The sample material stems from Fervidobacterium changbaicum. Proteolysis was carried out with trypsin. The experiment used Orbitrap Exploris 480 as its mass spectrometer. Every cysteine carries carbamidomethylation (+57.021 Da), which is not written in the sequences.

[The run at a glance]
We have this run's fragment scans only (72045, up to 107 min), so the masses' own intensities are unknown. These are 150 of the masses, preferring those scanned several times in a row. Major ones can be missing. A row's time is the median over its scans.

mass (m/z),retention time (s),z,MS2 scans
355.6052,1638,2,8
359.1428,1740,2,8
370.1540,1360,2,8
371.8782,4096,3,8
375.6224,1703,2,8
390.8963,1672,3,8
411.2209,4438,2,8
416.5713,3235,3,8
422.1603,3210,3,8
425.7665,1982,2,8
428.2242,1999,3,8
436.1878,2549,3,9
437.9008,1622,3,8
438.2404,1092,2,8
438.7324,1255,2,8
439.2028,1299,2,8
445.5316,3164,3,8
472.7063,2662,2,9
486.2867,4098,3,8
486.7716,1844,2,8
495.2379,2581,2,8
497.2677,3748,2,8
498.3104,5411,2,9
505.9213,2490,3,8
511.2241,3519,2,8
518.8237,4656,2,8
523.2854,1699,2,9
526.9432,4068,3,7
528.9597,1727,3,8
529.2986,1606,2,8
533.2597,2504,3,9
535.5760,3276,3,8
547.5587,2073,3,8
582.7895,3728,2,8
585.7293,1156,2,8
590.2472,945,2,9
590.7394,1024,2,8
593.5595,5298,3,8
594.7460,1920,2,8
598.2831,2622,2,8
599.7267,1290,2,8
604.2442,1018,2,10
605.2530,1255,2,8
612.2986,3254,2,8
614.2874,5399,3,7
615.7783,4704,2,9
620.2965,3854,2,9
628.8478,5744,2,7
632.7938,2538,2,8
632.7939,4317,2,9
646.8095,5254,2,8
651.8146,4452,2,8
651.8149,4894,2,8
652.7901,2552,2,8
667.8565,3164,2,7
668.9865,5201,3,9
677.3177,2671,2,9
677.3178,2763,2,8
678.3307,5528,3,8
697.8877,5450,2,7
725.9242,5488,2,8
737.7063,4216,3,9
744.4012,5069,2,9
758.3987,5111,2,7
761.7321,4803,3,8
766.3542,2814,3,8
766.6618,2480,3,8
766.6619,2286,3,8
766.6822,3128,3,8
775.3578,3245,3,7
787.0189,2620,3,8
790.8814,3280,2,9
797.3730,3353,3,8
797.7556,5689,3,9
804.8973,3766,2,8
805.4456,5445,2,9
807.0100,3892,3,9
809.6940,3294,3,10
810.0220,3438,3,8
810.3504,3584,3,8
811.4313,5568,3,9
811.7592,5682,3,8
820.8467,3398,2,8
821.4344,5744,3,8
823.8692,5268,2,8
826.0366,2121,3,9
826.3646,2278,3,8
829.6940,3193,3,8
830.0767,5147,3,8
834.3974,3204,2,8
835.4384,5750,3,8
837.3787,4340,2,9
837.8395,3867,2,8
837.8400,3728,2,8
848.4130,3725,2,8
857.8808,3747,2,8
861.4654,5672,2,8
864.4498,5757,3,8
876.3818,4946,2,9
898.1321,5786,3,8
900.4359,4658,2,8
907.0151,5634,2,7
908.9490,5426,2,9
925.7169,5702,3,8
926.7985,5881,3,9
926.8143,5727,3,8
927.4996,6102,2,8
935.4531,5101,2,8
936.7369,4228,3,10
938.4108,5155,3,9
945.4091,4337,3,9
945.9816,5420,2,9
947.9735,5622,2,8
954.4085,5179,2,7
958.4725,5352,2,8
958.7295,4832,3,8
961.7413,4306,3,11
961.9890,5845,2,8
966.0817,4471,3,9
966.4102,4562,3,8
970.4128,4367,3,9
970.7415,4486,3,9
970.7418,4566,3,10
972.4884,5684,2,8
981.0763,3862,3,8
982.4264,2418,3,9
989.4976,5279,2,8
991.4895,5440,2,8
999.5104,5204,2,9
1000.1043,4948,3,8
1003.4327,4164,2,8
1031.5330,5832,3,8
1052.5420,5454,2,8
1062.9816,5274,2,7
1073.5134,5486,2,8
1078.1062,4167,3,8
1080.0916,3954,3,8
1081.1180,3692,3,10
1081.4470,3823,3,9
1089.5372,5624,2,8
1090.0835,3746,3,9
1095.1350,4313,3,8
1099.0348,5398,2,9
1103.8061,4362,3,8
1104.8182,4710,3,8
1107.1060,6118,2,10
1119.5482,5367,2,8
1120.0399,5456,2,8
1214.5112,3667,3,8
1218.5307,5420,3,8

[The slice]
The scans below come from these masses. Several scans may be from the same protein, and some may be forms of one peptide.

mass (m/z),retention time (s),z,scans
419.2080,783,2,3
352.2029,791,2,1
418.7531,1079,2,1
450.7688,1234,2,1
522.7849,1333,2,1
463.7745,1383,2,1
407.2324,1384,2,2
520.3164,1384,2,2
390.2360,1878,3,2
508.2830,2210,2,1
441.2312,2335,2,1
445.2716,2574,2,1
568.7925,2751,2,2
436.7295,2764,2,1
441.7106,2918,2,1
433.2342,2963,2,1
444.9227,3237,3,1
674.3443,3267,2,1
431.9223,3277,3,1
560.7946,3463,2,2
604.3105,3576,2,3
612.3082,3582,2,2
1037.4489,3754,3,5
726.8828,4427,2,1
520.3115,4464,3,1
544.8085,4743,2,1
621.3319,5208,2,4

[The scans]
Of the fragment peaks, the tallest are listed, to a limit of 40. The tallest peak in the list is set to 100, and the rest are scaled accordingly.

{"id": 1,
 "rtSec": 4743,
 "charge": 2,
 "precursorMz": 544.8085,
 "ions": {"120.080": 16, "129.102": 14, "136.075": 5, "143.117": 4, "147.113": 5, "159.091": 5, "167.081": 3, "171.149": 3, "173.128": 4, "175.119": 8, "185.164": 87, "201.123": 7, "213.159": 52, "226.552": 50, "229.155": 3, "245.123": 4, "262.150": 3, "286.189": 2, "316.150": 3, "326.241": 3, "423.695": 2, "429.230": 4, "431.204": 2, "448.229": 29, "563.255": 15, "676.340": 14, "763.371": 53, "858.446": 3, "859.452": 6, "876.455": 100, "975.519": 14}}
Top candidate: IVLSIDWSR
Conf.: very high
Source protein: DUF4382 domain-containing protein (CBS1_02025, A0ABX5QQ84)
Peak assignments: 876.455 [y7], 185.164 [a2], 763.371 [y6], 213.159 [b2], 448.229 [y3], 563.255 [y4], 975.519 [y8], 676.340 [y5], 175.119 [y1], 201.123 [int(LS)], 159.091 [imm. W], 173.128 [int(LS-CO)], 245.123 [y2-NH3], 429.230 [int(LSID)], 262.150 [y2], 326.241 [b3], 316.150 [int(SID)], 858.446 [y7-H2O], 431.204 [y3-NH3]

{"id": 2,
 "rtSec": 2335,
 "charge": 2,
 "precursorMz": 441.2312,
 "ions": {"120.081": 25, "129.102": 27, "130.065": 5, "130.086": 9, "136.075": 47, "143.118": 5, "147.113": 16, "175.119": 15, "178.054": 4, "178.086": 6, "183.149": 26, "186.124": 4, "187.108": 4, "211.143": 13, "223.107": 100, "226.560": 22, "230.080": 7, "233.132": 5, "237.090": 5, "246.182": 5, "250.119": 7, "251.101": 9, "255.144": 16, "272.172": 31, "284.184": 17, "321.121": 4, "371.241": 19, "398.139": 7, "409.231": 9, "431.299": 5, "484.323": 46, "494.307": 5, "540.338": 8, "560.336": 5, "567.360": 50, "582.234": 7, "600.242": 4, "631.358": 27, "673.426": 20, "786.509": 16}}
Top candidate: SYM[+15.9949]LVPR
Conf.: very high
Source protein: DUF4382 domain-containing protein (CBS1_02025, A0ABX5QQ84)
Peak assignments: 223.107 [a2], 567.360 [y5-CH4SO], 136.075 [imm. Y], 484.323 [y4], 272.172 [y2], 631.358 [y5], 371.241 [y3], 255.144 [y2-NH3], 175.119 [y1], 251.101 [b2], 409.231 [p-CH4SO++], 398.139 [b3]

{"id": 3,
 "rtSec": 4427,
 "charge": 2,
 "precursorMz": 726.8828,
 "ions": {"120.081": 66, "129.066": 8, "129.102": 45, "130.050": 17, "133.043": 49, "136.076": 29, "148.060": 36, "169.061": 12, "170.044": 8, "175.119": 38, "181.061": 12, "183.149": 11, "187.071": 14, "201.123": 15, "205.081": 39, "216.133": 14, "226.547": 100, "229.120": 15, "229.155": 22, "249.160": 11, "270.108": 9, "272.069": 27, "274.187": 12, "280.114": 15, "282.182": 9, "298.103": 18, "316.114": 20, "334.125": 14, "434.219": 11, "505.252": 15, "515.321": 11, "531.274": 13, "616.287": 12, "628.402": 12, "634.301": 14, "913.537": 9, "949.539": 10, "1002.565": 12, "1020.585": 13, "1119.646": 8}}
Top candidate: SKISVIFSSAVEGE
Conf.: very high
Source protein: DUF4382 domain-containing protein (CBS1_02025, A0ABX5QQ84)
Peak assignments: 120.081 [imm. F], 205.081 [y2], 148.060 [y1], 316.114 [y3-H2O], 130.050 [y1-H2O], 216.133 [b2], 334.125 [y3], 187.071 [y2-H2O], 1020.585 [b10], 628.402 [b6], 1002.565 [b10-H2O], 515.321 [b5], 949.539 [b9], 1119.646 [b11]

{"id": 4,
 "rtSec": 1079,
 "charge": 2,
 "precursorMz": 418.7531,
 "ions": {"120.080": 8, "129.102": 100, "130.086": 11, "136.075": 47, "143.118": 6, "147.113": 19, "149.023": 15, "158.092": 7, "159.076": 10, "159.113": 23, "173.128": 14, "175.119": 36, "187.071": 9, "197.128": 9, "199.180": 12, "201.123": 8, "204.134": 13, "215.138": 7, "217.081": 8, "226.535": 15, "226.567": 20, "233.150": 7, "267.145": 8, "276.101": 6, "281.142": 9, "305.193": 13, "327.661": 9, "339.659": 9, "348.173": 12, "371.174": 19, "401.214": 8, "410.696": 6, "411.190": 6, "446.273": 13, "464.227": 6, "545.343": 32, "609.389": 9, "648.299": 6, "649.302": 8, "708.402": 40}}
Top candidate: KYVISAR
Conf.: very high
Source protein: DUF4382 domain-containing protein (CBS1_02025, A0ABX5QQ84)
Peak assignments: 136.075 [imm. Y], 708.402 [y6], 175.119 [y1], 545.343 [y5], 446.273 [y4], 158.092 [y1-NH3]

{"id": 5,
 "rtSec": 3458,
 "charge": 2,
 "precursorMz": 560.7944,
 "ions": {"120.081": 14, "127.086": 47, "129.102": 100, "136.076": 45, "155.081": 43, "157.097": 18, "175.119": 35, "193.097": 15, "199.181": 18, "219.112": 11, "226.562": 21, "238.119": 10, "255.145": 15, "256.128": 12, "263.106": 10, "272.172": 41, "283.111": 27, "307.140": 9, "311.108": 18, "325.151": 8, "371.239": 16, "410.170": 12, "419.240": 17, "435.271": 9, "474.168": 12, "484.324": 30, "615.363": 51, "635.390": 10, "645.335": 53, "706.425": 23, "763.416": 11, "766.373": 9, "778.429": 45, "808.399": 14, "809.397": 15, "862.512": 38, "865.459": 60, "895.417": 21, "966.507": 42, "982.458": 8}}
Against scan 2, the neutral mass is about 239.13 Da heavier. Recurring here: scan 2's y1, y2, y3 and y4.
Top candidate: GPTSYMLVPR
Conf.: very high
Source protein: DUF4382 domain-containing protein (CBS1_02025, A0ABX5QQ84)
Peak assignments: 865.459 [y7], 615.363 [y5], 127.086 [a2], 778.429 [y6], 136.076 [imm. Y], 155.081 [b2], 966.507 [y8], 272.172 [y2], 175.119 [y1], 484.324 [y4], 371.239 [y3], 255.145 [y2-NH3], 256.128 [b3], 238.119 [b3-H2O], 325.151 [b4-H2O]

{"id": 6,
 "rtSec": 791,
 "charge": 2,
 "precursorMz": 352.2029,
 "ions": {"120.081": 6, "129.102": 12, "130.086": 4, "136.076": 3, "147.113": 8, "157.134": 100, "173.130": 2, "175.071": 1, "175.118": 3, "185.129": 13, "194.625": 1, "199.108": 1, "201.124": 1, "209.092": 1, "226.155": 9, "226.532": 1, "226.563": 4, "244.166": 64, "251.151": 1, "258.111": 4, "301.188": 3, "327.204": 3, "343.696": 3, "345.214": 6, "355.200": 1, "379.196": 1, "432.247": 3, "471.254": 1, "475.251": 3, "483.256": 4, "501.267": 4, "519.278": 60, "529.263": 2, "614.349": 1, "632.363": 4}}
Top candidate: ALSSPTK
Conf.: high
Peak assignments: 157.134 [a2], 244.166 [a3], 519.278 [y5], 185.129 [b2], 129.102 [y1-H2O], 147.113 [y1], 345.214 [y3], 501.267 [y5-H2O], 130.086 [y1-NH3], 632.363 [y6], 432.247 [y4], 327.204 [y3-H2O], 173.130 [int(LS-CO)], 201.124 [int(LS)], 614.349 [y6-H2O], 199.108 [int(PT)], 175.071 [int(SS)]

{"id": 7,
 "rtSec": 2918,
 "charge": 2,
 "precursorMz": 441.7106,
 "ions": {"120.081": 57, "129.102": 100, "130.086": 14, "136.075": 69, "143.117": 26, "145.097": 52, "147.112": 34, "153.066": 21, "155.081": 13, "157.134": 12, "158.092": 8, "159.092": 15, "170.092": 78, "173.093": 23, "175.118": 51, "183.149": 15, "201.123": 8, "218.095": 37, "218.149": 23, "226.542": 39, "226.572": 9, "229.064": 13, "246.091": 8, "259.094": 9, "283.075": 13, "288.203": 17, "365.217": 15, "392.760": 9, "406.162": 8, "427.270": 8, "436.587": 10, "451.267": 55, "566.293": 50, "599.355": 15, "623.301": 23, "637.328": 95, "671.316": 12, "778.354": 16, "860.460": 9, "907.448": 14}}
Top candidate: NMADYLR
Conf.: very high
Source protein: Beta-1,6-galactofuranosyltransferase (CBS1_06840, A0ABX5QSH9)
Peak assignments: 637.328 [y5], 136.075 [imm. Y], 451.267 [y3], 175.118 [y1], 566.293 [y4], 218.095 [a2], 288.203 [y2], 229.064 [b2-NH3], 158.092 [y1-NH3], 246.091 [b2]
Likely also present: TALKNAVEEFAK (3+, m/z 440.91): 147.112 [y1], 173.093 [b2], 218.149 [y2], 365.217 [y3], 599.355 [b6], 623.301 [y5], 907.448 [y8]

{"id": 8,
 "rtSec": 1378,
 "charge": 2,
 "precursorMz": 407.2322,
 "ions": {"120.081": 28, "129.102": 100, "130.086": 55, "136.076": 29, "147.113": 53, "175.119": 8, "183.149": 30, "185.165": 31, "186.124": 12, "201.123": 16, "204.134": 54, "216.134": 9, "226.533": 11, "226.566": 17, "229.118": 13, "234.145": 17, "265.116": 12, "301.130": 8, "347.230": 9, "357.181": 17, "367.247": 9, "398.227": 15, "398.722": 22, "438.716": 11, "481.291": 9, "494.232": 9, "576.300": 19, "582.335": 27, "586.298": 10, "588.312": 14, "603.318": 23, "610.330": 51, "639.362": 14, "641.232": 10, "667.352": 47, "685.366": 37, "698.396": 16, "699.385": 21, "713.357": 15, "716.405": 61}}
Top candidate: PLRNEGK
Conf.: very high
Source protein: DUF4382 domain-containing protein (CBS1_02025, A0ABX5QQ84)
Peak assignments: 129.102 [y1-H2O], 716.405 [y6], 130.086 [y1-NH3], 204.134 [y2], 147.113 [y1], 610.330 [b5], 667.352 [b6], 183.149 [a2], 582.335 [a5], 603.318 [y5], 398.722 [p-NH3++], 699.385 [y6-NH3], 698.396 [y6-H2O], 398.227 [p-H2O++], 186.124 [y2-H2O], 586.298 [y5-NH3], 481.291 [b4], 367.247 [b3]

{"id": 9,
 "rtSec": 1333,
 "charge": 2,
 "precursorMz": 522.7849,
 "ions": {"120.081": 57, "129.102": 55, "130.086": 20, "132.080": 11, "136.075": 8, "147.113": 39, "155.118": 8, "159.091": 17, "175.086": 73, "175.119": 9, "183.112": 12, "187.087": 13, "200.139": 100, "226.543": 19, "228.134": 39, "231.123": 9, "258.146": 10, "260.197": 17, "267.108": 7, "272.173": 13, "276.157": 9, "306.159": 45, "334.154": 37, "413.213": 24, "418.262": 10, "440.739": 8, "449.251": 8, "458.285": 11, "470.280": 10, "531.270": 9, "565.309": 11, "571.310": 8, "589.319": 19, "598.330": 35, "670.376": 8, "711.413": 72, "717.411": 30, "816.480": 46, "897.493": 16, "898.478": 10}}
Top candidate: FWLGKHEK
Conf.: high
Source protein: DUF4382 domain-containing protein (CBS1_02025, A0ABX5QQ84)
Peak assignments: 711.413 [y6], 120.081 [imm. F], 129.102 [y1-H2O], 306.159 [a2], 147.113 [y1], 334.154 [b2], 598.330 [y5], 413.213 [y3], 130.086 [y1-NH3], 159.091 [imm. W], 897.493 [y7], 258.146 [y2-H2O], 276.157 [y2], 449.251 [y7++], 440.739 [y7-NH3++], 267.108 [int(HE)]

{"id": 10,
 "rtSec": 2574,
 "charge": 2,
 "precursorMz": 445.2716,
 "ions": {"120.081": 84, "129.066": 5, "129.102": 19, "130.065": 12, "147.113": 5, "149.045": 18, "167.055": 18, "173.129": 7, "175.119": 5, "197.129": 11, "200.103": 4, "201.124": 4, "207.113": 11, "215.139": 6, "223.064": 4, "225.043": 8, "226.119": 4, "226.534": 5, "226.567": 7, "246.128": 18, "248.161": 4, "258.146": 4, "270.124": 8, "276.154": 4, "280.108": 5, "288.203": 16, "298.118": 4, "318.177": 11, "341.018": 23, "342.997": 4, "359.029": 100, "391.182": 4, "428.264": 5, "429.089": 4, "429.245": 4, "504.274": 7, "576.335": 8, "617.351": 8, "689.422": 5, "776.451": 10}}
Top candidate: ISISAGITK
Conf.: high
Source protein: PAS domain S-box protein (CBS1_03105, A0ABX5QUS3)
Peak assignments: 129.102 [y1-H2O], 776.451 [y8], 576.335 [y6], 173.129 [a2], 689.422 [y7], 147.113 [y1], 248.161 [y2], 201.124 [b2]

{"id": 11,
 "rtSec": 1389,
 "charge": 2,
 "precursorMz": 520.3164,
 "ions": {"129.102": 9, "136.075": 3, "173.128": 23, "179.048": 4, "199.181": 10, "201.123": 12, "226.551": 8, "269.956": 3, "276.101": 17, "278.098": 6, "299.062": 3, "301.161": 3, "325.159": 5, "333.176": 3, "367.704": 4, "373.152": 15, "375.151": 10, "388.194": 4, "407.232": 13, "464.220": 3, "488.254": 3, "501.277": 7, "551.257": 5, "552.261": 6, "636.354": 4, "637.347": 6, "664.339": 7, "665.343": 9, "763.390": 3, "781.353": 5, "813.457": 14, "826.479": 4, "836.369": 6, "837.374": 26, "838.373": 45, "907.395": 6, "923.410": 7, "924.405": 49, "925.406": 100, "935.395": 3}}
Top candidate: LIPLRNEGK
Conf.: high
Source protein: DUF4382 domain-containing protein (CBS1_02025, A0ABX5QQ84)
Peak assignments: 813.457 [y7], 407.232 [y7++], 199.181 [a2], 129.102 [y1-H2O], 333.176 [y3]

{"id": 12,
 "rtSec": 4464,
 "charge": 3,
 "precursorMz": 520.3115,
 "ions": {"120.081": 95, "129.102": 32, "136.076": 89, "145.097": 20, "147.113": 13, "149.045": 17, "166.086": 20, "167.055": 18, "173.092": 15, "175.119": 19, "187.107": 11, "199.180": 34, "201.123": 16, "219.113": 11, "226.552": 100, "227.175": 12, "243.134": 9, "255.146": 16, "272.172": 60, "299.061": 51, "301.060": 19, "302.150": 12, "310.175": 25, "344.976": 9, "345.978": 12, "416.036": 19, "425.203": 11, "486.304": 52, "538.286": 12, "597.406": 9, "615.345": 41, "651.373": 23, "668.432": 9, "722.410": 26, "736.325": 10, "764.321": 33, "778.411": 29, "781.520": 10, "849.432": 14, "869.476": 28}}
Top candidate: ILKLEIAYETLPR
Conf.: very high
Source protein: PAS domain S-box protein (CBS1_03105, A0ABX5QUS3)
Peak assignments: 136.076 [imm. Y], 272.172 [y2], 486.304 [y4], 615.345 [y5], 199.180 [a2], 778.411 [y6], 175.119 [y1], 255.146 [y2-NH3], 227.175 [b2], 781.520 [b7]

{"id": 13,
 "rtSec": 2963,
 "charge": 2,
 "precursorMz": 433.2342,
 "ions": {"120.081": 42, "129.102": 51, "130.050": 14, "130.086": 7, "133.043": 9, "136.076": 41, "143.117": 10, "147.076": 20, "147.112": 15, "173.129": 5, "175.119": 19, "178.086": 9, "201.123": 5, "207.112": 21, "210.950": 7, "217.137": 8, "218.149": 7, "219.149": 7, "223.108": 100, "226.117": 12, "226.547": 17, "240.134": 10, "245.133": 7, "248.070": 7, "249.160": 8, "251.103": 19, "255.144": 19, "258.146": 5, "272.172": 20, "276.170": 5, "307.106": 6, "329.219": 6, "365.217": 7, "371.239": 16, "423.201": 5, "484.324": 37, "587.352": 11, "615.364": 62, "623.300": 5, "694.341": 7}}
Compared with scan 2, the neutral mass is about 15.99 Da lighter. Shared peaks include that scan's b2, y1, y2, y3 and y4. Shifted by that mass: that scan's y5 to 615.364.
Top candidate: SYMLVPR
Conf.: very high
Source protein: DUF4382 domain-containing protein (CBS1_02025, A0ABX5QQ84)
Peak assignments: 223.108 [a2], 615.364 [y5], 136.076 [imm. Y], 484.324 [y4], 272.172 [y2], 255.144 [y2-NH3], 175.119 [y1], 251.103 [b2], 371.239 [y3], 217.137 [int(ML-CO)], 245.133 [int(ML)]

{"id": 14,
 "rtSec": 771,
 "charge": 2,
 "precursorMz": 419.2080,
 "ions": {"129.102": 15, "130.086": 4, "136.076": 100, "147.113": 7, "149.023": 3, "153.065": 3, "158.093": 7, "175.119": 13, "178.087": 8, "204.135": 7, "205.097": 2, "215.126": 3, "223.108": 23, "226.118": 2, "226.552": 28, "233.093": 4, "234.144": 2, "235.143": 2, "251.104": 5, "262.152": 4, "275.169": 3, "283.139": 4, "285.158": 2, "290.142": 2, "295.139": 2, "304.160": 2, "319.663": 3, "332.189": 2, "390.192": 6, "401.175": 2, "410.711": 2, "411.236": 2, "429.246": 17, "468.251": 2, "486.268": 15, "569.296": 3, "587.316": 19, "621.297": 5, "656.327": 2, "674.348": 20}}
Top candidate: YSTGPGAGK
Conf.: very high
Source protein: DUF4382 domain-containing protein (CBS1_02025, A0ABX5QQ84)
Peak assignments: 136.076 [imm. Y], 223.108 [a2], 674.348 [y8], 587.316 [y7], 429.246 [y5], 129.102 [y1-H2O], 486.268 [y6], 204.135 [y2], 147.113 [y1], 251.104 [b2], 233.093 [b2-H2O], 130.086 [y1-NH3], 283.139 [int(GPGA)], 215.126 [y5++], 275.169 [y3], 332.189 [y4], 226.118 [int(PGA)], 285.158 [y7-H2O++]

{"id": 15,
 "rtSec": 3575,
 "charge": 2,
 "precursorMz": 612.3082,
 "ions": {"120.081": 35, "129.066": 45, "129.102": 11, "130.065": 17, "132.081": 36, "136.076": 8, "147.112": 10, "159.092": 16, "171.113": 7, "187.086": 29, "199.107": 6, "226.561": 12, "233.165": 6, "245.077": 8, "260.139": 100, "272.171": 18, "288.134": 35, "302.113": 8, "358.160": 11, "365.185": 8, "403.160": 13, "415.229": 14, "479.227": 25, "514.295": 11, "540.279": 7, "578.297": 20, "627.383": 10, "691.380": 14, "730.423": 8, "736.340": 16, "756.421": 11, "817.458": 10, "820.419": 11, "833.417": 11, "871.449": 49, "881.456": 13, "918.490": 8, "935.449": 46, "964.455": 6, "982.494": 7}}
Top candidate: SGPTSYM[+15.9949]LVPR
Conf.: high
Source protein: DUF4382 domain-containing protein (CBS1_02025, A0ABX5QQ84)
Peak assignments: 272.171 [y2], 881.456 [y7], 817.458 [y7-CH4SO], 136.076 [imm. Y], 730.423 [y6-CH4SO], 982.494 [y8], 540.279 [y9++]
Likely also present: TWDELVNM[+15.9949]AK (2+, m/z 611.79): 147.112 [y1], 288.134 [b2], 365.185 [y3], 403.160 [b3], 479.227 [y4], 578.297 [y5], 691.380 [y6], 820.419 [y7], 935.449 [y8]

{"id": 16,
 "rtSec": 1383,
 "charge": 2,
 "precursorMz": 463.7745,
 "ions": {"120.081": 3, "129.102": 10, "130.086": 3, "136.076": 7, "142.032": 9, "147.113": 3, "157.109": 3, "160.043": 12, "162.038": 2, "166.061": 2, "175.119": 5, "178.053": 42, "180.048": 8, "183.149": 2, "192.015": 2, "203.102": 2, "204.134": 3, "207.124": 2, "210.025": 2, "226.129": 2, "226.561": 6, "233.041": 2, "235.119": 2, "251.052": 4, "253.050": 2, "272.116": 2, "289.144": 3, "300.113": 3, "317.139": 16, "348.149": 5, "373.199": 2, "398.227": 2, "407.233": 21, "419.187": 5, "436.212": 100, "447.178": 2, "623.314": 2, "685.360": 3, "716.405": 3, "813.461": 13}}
Compared with scan 8, this peptide measures about 113.08 Da heavier. Shared peaks include scan 8's y1, y2 and y6.
Top candidate: IPLRNEGK
Conf.: high
Source protein: DUF4382 domain-containing protein (CBS1_02025, A0ABX5QQ84)
Peak assignments: 407.233 [y7++], 813.461 [y7], 129.102 [y1-H2O], 204.134 [y2], 716.405 [y6], 147.113 [y1], 130.086 [y1-NH3], 398.227 [y7-H2O++], 183.149 [a2]

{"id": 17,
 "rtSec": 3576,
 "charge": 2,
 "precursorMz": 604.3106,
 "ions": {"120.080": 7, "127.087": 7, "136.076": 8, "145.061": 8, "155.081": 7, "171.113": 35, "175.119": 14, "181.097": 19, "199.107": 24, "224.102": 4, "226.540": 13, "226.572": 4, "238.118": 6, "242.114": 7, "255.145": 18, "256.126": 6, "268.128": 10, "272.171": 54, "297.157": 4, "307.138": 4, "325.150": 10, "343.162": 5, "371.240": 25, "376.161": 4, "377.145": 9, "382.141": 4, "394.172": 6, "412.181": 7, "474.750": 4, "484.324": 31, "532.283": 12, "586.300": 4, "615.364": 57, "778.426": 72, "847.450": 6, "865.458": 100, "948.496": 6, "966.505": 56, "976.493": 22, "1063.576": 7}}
Relative to scan 15, this peptide measures about 16.00 Da lighter. Shared peaks include that scan's y2. Moved by the same mass, divided by the ion's charge: that scan's y7 to 865.458, y8 to 966.505, y9++ to 532.283.
Top candidate: SGPTSYMLVPR
Conf.: very high
Source protein: DUF4382 domain-containing protein (CBS1_02025, A0ABX5QQ84)
Peak assignments: 865.458 [y7], 778.426 [y6], 615.364 [y5], 966.505 [y8], 272.171 [y2], 171.113 [int(PT-CO)], 484.324 [y4], 371.240 [y3], 199.107 [int(PT)], 181.097 [int(PT-H2O)], 255.145 [y2-NH3], 175.119 [y1], 532.283 [y9++], 325.150 [b4-H2O], 145.061 [b2], 136.076 [imm. Y], 155.081 [int(GP)], 412.181 [b5-H2O], 242.114 [b3], 127.087 [int(GP-CO)], 847.450 [y7-H2O], 948.496 [y8-H2O], 343.162 [b4], 224.102 [b3-H2O], 382.141 [int(SYM)], 474.750 [y8-H2O++]

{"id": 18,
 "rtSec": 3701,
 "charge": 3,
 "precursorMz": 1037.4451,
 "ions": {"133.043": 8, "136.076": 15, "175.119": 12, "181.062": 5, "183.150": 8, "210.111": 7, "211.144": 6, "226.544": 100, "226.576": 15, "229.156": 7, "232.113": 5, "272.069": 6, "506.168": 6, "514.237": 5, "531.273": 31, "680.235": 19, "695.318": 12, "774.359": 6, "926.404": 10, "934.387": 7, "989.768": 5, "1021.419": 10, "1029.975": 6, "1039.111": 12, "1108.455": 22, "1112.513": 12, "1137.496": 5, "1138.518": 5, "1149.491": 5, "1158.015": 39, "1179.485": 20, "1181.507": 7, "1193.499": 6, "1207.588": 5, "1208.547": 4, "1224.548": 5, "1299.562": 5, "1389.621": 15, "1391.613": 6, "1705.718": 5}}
Top candidate: unknown

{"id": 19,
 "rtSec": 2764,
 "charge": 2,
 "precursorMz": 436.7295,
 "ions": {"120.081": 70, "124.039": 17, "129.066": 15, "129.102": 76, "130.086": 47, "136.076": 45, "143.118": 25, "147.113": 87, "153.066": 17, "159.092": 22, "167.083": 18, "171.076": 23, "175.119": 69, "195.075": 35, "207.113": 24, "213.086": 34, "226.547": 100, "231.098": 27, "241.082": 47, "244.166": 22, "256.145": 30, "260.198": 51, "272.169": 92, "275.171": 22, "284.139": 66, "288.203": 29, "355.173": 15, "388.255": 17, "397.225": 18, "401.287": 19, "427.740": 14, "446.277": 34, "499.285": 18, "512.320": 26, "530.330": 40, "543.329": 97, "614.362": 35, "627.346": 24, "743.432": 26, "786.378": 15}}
Top candidate: EEAPWIK
Conf.: high
Source protein: DUF4382 domain-containing protein (CBS1_02025, A0ABX5QQ84)
Peak assignments: 543.329 [y4], 272.169 [y4++], 147.113 [y1], 129.102 [y1-H2O], 260.198 [y2], 130.086 [y1-NH3], 241.082 [b2-H2O], 614.362 [y5], 446.277 [y3], 231.098 [a2], 159.092 [imm. W], 397.225 [int(PWI)]

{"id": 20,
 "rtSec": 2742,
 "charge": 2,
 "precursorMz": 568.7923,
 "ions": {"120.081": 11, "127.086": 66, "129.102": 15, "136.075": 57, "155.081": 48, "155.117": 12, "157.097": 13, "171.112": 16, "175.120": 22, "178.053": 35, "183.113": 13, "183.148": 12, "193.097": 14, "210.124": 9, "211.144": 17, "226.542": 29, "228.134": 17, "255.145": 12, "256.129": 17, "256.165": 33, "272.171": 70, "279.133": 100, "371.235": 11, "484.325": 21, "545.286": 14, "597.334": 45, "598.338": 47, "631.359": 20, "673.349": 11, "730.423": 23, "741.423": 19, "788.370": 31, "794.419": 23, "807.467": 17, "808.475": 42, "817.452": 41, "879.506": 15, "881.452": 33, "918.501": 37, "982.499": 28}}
Compared with scan 5, the neutral mass is about 16.00 Da heavier. Shared peaks include scan 5's b2, b3, y1, y2, y3 and y4. Shifted by that mass: that scan's y5 to 631.359, y6 to 794.419, y7 to 881.452, y8 to 982.499.
Top candidate: GPTSYM[+15.9949]LVPR
Conf.: very high
Source protein: DUF4382 domain-containing protein (CBS1_02025, A0ABX5QQ84)
Peak assignments: 272.171 [y2], 127.086 [a2], 136.075 [imm. Y], 155.081 [b2], 817.452 [y7-CH4SO], 918.501 [y8-CH4SO], 881.452 [y7], 982.499 [y8], 730.423 [y6-CH4SO], 794.419 [y6], 175.120 [y1], 484.325 [y4], 631.359 [y5], 228.134 [a3], 256.129 [b3], 255.145 [y2-NH3], 371.235 [y3]

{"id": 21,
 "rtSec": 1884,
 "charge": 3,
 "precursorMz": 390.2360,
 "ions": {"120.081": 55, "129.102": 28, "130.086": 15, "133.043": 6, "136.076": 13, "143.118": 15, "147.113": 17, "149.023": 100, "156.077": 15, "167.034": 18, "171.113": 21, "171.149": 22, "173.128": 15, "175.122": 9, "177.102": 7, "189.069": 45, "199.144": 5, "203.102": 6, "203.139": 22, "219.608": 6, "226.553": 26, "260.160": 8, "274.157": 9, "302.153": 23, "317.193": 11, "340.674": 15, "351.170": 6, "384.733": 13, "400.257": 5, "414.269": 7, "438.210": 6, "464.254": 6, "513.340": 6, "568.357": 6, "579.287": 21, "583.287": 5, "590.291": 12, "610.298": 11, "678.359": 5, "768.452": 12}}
Top candidate: LSSIPEKPLGK
Conf.: high
Source protein: Beta-1,6-galactofuranosyltransferase (CBS1_06840, A0ABX5QSH9)
Peak assignments: 129.102 [y1-H2O], 147.113 [y1], 130.086 [y1-NH3], 173.128 [a2], 384.733 [y7++], 768.452 [y7], 260.160 [a3], 414.269 [y4]

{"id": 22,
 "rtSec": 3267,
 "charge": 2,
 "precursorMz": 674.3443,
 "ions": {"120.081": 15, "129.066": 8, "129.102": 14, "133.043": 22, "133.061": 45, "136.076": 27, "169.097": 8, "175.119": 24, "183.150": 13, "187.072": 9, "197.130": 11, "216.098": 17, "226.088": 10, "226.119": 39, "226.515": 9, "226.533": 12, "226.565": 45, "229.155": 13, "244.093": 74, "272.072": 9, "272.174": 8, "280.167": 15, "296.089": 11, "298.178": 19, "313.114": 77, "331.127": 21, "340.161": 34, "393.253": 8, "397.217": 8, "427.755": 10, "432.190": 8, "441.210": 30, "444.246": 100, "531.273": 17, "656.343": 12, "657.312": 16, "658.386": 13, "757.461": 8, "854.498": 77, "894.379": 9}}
Top candidate: DQSYPVTIPAEK
Conf.: very high
Source protein: DUF4382 domain-containing protein (CBS1_02025, A0ABX5QQ84)
Peak assignments: 444.246 [y4], 313.114 [b3-H2O], 854.498 [y8], 244.093 [b2], 136.076 [imm. Y], 331.127 [b3], 298.178 [int(PVT)], 216.098 [a2], 280.167 [int(PVT-H2O)], 129.102 [y1-H2O], 658.386 [y6], 197.130 [int(PV)], 427.755 [y8++], 169.097 [int(PA)], 757.461 [y7]

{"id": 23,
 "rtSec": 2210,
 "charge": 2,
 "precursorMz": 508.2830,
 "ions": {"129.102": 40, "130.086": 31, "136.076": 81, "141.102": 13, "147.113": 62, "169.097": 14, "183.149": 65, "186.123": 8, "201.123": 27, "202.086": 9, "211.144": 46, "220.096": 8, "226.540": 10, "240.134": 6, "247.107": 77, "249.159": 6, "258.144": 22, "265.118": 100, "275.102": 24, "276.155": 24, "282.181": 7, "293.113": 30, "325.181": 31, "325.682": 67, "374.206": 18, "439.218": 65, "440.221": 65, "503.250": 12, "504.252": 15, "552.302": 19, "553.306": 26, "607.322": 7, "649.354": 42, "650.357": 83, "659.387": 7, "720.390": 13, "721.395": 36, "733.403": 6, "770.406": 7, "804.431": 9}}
Top candidate: DIQHLYVK
Conf.: low
Alternatives: NIEHLYVK, very low
Source protein: DUF4382 domain-containing protein (CBS1_02025, A0ABX5QQ84), if the peptide is right
Peak assignments (first sequence): 136.076 [imm. Y], 147.113 [y1], 129.102 [y1-H2O], 130.086 [y1-NH3], 201.123 [a2], 659.387 [y5], 770.406 [y6-NH3], 607.322 [b5]

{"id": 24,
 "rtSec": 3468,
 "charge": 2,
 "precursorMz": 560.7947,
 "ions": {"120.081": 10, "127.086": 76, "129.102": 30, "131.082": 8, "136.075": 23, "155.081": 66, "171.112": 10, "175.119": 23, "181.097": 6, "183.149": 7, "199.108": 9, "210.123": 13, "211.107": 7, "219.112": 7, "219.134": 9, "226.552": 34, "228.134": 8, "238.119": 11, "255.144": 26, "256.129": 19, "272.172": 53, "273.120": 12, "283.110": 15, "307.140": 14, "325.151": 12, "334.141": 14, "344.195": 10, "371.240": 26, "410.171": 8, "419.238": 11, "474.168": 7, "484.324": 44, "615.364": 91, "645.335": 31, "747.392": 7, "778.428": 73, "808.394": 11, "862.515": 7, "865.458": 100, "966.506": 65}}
Same precursor as scan 5 and at about the same time. Shared peaks include that scan's y1, y2, y3, y4, y5, y6, y7 and y8.
Top candidate: GPTSYMLVPR
Conf.: very high
Source protein: DUF4382 domain-containing protein (CBS1_02025, A0ABX5QQ84)
Peak assignments: 865.458 [y7], 615.364 [y5], 127.086 [a2], 778.428 [y6], 155.081 [b2], 966.506 [y8], 272.172 [y2], 484.324 [y4], 255.144 [y2-NH3], 371.240 [y3], 136.075 [imm. Y], 175.119 [y1], 256.129 [b3], 325.151 [b4-H2O], 238.119 [b3-H2O], 171.112 [int(PT-CO)], 199.108 [int(PT)], 228.134 [a3], 181.097 [int(PT-H2O)]

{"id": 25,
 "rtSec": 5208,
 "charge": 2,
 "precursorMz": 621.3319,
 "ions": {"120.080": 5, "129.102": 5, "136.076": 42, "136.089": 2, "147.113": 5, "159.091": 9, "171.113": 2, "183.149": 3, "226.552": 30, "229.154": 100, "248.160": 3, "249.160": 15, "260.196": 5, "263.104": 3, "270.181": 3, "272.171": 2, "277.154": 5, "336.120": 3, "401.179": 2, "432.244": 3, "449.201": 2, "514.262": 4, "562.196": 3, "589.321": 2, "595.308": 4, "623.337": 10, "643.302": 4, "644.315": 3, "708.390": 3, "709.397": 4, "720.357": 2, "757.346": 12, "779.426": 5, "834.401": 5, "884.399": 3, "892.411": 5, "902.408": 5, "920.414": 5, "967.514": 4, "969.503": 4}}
Top candidate: YLWAIYGDIK
Conf.: very high
Source protein: DUF4382 domain-containing protein (CBS1_02025, A0ABX5QQ84)
Peak assignments: 136.076 [imm. Y], 249.160 [a2], 159.091 [imm. W], 260.196 [y2], 779.426 [y7], 147.113 [y1], 129.102 [y1-H2O], 277.154 [b2], 595.308 [y5], 708.390 [y6], 336.120 [int(YGD)], 432.244 [y4], 449.201 [int(IYGD)]

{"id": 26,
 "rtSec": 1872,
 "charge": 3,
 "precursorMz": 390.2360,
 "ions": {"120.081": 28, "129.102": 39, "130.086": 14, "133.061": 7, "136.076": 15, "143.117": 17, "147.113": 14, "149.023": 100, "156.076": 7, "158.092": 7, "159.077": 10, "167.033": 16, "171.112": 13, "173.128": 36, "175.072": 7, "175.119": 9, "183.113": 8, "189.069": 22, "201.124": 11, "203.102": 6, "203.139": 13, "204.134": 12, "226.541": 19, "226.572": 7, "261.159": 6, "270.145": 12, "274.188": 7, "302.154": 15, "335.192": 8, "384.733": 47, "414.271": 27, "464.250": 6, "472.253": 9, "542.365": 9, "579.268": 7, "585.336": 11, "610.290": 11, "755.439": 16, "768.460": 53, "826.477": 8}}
Same precursor as scan 21 and at about the same time. Recurring here: that scan's y1, y4, y7 and y7++.
Top candidate: LSSIPEKPLGK
Conf.: very high
Source protein: Beta-1,6-galactofuranosyltransferase (CBS1_06840, A0ABX5QSH9)
Peak assignments: 768.460 [y7], 384.733 [y7++], 129.102 [y1-H2O], 173.128 [a2], 414.271 [y4], 147.113 [y1], 130.086 [y1-NH3], 270.145 [b3-H2O], 204.134 [y2], 201.124 [b2], 542.365 [y5], 183.113 [b2-H2O]

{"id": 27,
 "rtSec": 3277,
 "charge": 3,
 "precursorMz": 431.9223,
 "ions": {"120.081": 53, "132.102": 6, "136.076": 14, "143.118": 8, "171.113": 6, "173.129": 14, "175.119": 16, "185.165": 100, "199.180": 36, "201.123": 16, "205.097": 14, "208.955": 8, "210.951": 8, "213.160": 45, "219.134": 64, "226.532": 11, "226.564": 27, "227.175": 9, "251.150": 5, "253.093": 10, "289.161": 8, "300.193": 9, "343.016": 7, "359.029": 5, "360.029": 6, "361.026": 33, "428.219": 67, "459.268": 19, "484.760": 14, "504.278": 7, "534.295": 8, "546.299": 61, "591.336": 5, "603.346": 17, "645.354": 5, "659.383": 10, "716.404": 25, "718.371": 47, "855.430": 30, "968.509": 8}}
Top candidate: IIVIHDVESIR
Conf.: very high
Source protein: Beta-1,6-galactofuranosyltransferase (CBS1_06840, A0ABX5QSH9)
Peak assignments: 428.219 [y7++], 718.371 [y6], 199.180 [a2], 855.430 [y7], 603.346 [y5], 175.119 [y1], 484.760 [y8++], 227.175 [b2], 534.295 [y9++], 968.509 [y8], 504.278 [y4]

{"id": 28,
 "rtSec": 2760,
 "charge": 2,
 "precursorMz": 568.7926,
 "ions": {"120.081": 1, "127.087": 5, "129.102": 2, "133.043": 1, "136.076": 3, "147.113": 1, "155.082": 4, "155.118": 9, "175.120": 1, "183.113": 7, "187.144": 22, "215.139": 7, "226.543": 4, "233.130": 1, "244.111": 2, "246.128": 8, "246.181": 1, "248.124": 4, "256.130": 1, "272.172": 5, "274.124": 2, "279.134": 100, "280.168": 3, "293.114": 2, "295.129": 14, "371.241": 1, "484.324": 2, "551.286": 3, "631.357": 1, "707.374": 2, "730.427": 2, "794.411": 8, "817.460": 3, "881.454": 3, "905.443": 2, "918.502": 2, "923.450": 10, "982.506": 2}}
The same precursor as scan 20 and at about the same time. The peaks in common include that scan's b3, y1, y2, y3, y4, y5, y7 and y8.
Top candidate: GPTSYM[+15.9949]LVPR
Conf.: high
Source protein: DUF4382 domain-containing protein (CBS1_02025, A0ABX5QQ84)
Peak assignments: 127.087 [a2], 272.172 [y2], 155.082 [b2], 817.460 [y7-CH4SO], 136.076 [imm. Y], 881.454 [y7], 918.502 [y8-CH4SO], 982.506 [y8], 730.427 [y6-CH4SO], 484.324 [y4], 631.357 [y5], 175.120 [y1], 371.241 [y3], 256.130 [b3]

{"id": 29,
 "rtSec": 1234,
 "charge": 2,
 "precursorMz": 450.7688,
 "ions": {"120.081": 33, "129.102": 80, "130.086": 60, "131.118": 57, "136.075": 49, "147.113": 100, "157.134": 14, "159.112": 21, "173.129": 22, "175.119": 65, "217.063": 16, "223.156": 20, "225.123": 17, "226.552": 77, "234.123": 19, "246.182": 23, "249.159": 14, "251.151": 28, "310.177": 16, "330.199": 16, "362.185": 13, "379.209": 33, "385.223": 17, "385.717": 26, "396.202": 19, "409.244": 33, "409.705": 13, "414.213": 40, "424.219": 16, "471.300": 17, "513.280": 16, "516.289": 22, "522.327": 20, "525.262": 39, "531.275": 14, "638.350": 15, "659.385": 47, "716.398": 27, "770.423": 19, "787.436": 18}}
Top candidate: IQHLYVK
Conf.: very high
Source protein: DUF4382 domain-containing protein (CBS1_02025, A0ABX5QQ84)
Peak assignments: 147.113 [y1], 129.102 [y1-H2O], 130.086 [y1-NH3], 136.075 [imm. Y], 659.385 [y5], 414.213 [int(HLY)], 409.244 [y3], 379.209 [b3], 385.717 [y6-NH3++], 246.182 [y2], 522.327 [y4], 770.423 [y6-NH3], 787.436 [y6], 225.123 [b2-NH3], 330.199 [y5++], 513.280 [int(HLYV)], 362.185 [b3-NH3]

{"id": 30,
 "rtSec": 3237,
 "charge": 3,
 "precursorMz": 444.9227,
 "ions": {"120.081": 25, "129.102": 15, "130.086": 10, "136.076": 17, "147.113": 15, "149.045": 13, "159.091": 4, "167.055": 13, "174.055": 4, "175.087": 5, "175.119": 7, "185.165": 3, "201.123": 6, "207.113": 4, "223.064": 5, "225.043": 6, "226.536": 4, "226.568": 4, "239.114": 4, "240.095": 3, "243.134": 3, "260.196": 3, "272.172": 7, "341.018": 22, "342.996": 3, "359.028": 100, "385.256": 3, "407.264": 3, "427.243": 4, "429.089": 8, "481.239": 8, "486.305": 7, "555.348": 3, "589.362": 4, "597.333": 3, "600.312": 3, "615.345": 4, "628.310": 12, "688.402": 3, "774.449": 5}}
Compared with scan 12, the neutral mass is about 226.17 Da lighter. The peaks in common include scan 12's y1, y2, y4 and y5. Moved by the same mass: scan 12's b7 to 555.348 (b5 here).
Top candidate: KLEIAYETLPR
Conf.: high
Source protein: PAS domain S-box protein (CBS1_03105, A0ABX5QUS3)
Peak assignments: 136.076 [imm. Y], 175.119 [y1], 272.172 [y2], 486.305 [y4], 615.345 [y5], 555.348 [b5], 385.256 [y3], 597.333 [y5-H2O]

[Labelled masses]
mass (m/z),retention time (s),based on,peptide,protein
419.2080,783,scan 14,YSTGPGAGK,DUF4382 domain-containing protein (A0ABX5QQ84)
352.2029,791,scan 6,ALSSPTK,-
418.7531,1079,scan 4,KYVISAR,DUF4382 domain-containing protein (A0ABX5QQ84)
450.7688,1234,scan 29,IQHLYVK,DUF4382 domain-containing protein (A0ABX5QQ84)
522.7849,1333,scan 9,FWLGKHEK,DUF4382 domain-containing protein (A0ABX5QQ84)
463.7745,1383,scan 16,IPLRNEGK,DUF4382 domain-containing protein (A0ABX5QQ84)
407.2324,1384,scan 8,PLRNEGK,DUF4382 domain-containing protein (A0ABX5QQ84)
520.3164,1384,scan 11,LIPLRNEGK,DUF4382 domain-containing protein (A0ABX5QQ84)
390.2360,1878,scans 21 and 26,LSSIPEKPLGK,"Beta-1,6-galactofuranosyltransferase (A0ABX5QSH9)"
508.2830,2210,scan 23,DIQHLYVK (uncertain),"DUF4382 domain-containing protein (A0ABX5QQ84), if the peptide is right"
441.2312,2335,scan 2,SYM[+15.9949]LVPR,DUF4382 domain-containing protein (A0ABX5QQ84)
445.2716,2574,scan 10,ISISAGITK,PAS domain S-box protein (A0ABX5QUS3)
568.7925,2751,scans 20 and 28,GPTSYM[+15.9949]LVPR,DUF4382 domain-containing protein (A0ABX5QQ84)
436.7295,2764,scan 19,EEAPWIK,DUF4382 domain-containing protein (A0ABX5QQ84)
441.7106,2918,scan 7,NMADYLR,"Beta-1,6-galactofuranosyltransferase (A0ABX5QSH9)"
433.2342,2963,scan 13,SYMLVPR,DUF4382 domain-containing protein (A0ABX5QQ84)
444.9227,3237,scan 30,KLEIAYETLPR,PAS domain S-box protein (A0ABX5QUS3)
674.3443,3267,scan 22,DQSYPVTIPAEK,DUF4382 domain-containing protein (A0ABX5QQ84)
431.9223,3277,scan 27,IIVIHDVESIR,"Beta-1,6-galactofuranosyltransferase (A0ABX5QSH9)"
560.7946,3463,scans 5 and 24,GPTSYMLVPR,DUF4382 domain-containing protein (A0ABX5QQ84)
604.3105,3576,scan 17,SGPTSYMLVPR,DUF4382 domain-containing protein (A0ABX5QQ84)
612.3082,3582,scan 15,SGPTSYM[+15.9949]LVPR,DUF4382 domain-containing protein (A0ABX5QQ84)
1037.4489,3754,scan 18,unassigned,-
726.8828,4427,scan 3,SKISVIFSSAVEGE,DUF4382 domain-containing protein (A0ABX5QQ84)
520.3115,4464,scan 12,ILKLEIAYETLPR,PAS domain S-box protein (A0ABX5QUS3)
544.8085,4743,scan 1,IVLSIDWSR,DUF4382 domain-containing protein (A0ABX5QQ84)
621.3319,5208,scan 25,YLWAIYGDIK,DUF4382 domain-containing protein (A0ABX5QQ84)

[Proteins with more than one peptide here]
- Scans 1, 2, 3, 4, 5, 8, 9, 11, 13, 14, 15, 16, 17, 19, 20, 22, 24, 25, 28 and 29: 15 peptides of DUF4382 domain-containing protein (CBS1_02025, A0ABX5QQ84). These scans cover residues 30-43, 67-73, 75-81, 89-97, 146-157, 176-184, 189-199, 210-219, 248-264 and 283-289 of its 313 residues. Scan 23 may belong here too.
- Scans 7, 21, 26 and 27: 3 peptides of Beta-1,6-galactofuranosyltransferase (CBS1_06840, A0ABX5QSH9). These scans cover residues 99-109, 135-141 and 168-178 of its 348 residues.
- Scans 10, 12 and 30: 3 peptides of PAS domain S-box protein (CBS1_03105, A0ABX5QUS3). These scans cover residues 316-328 and 475-483 of its 528 residues.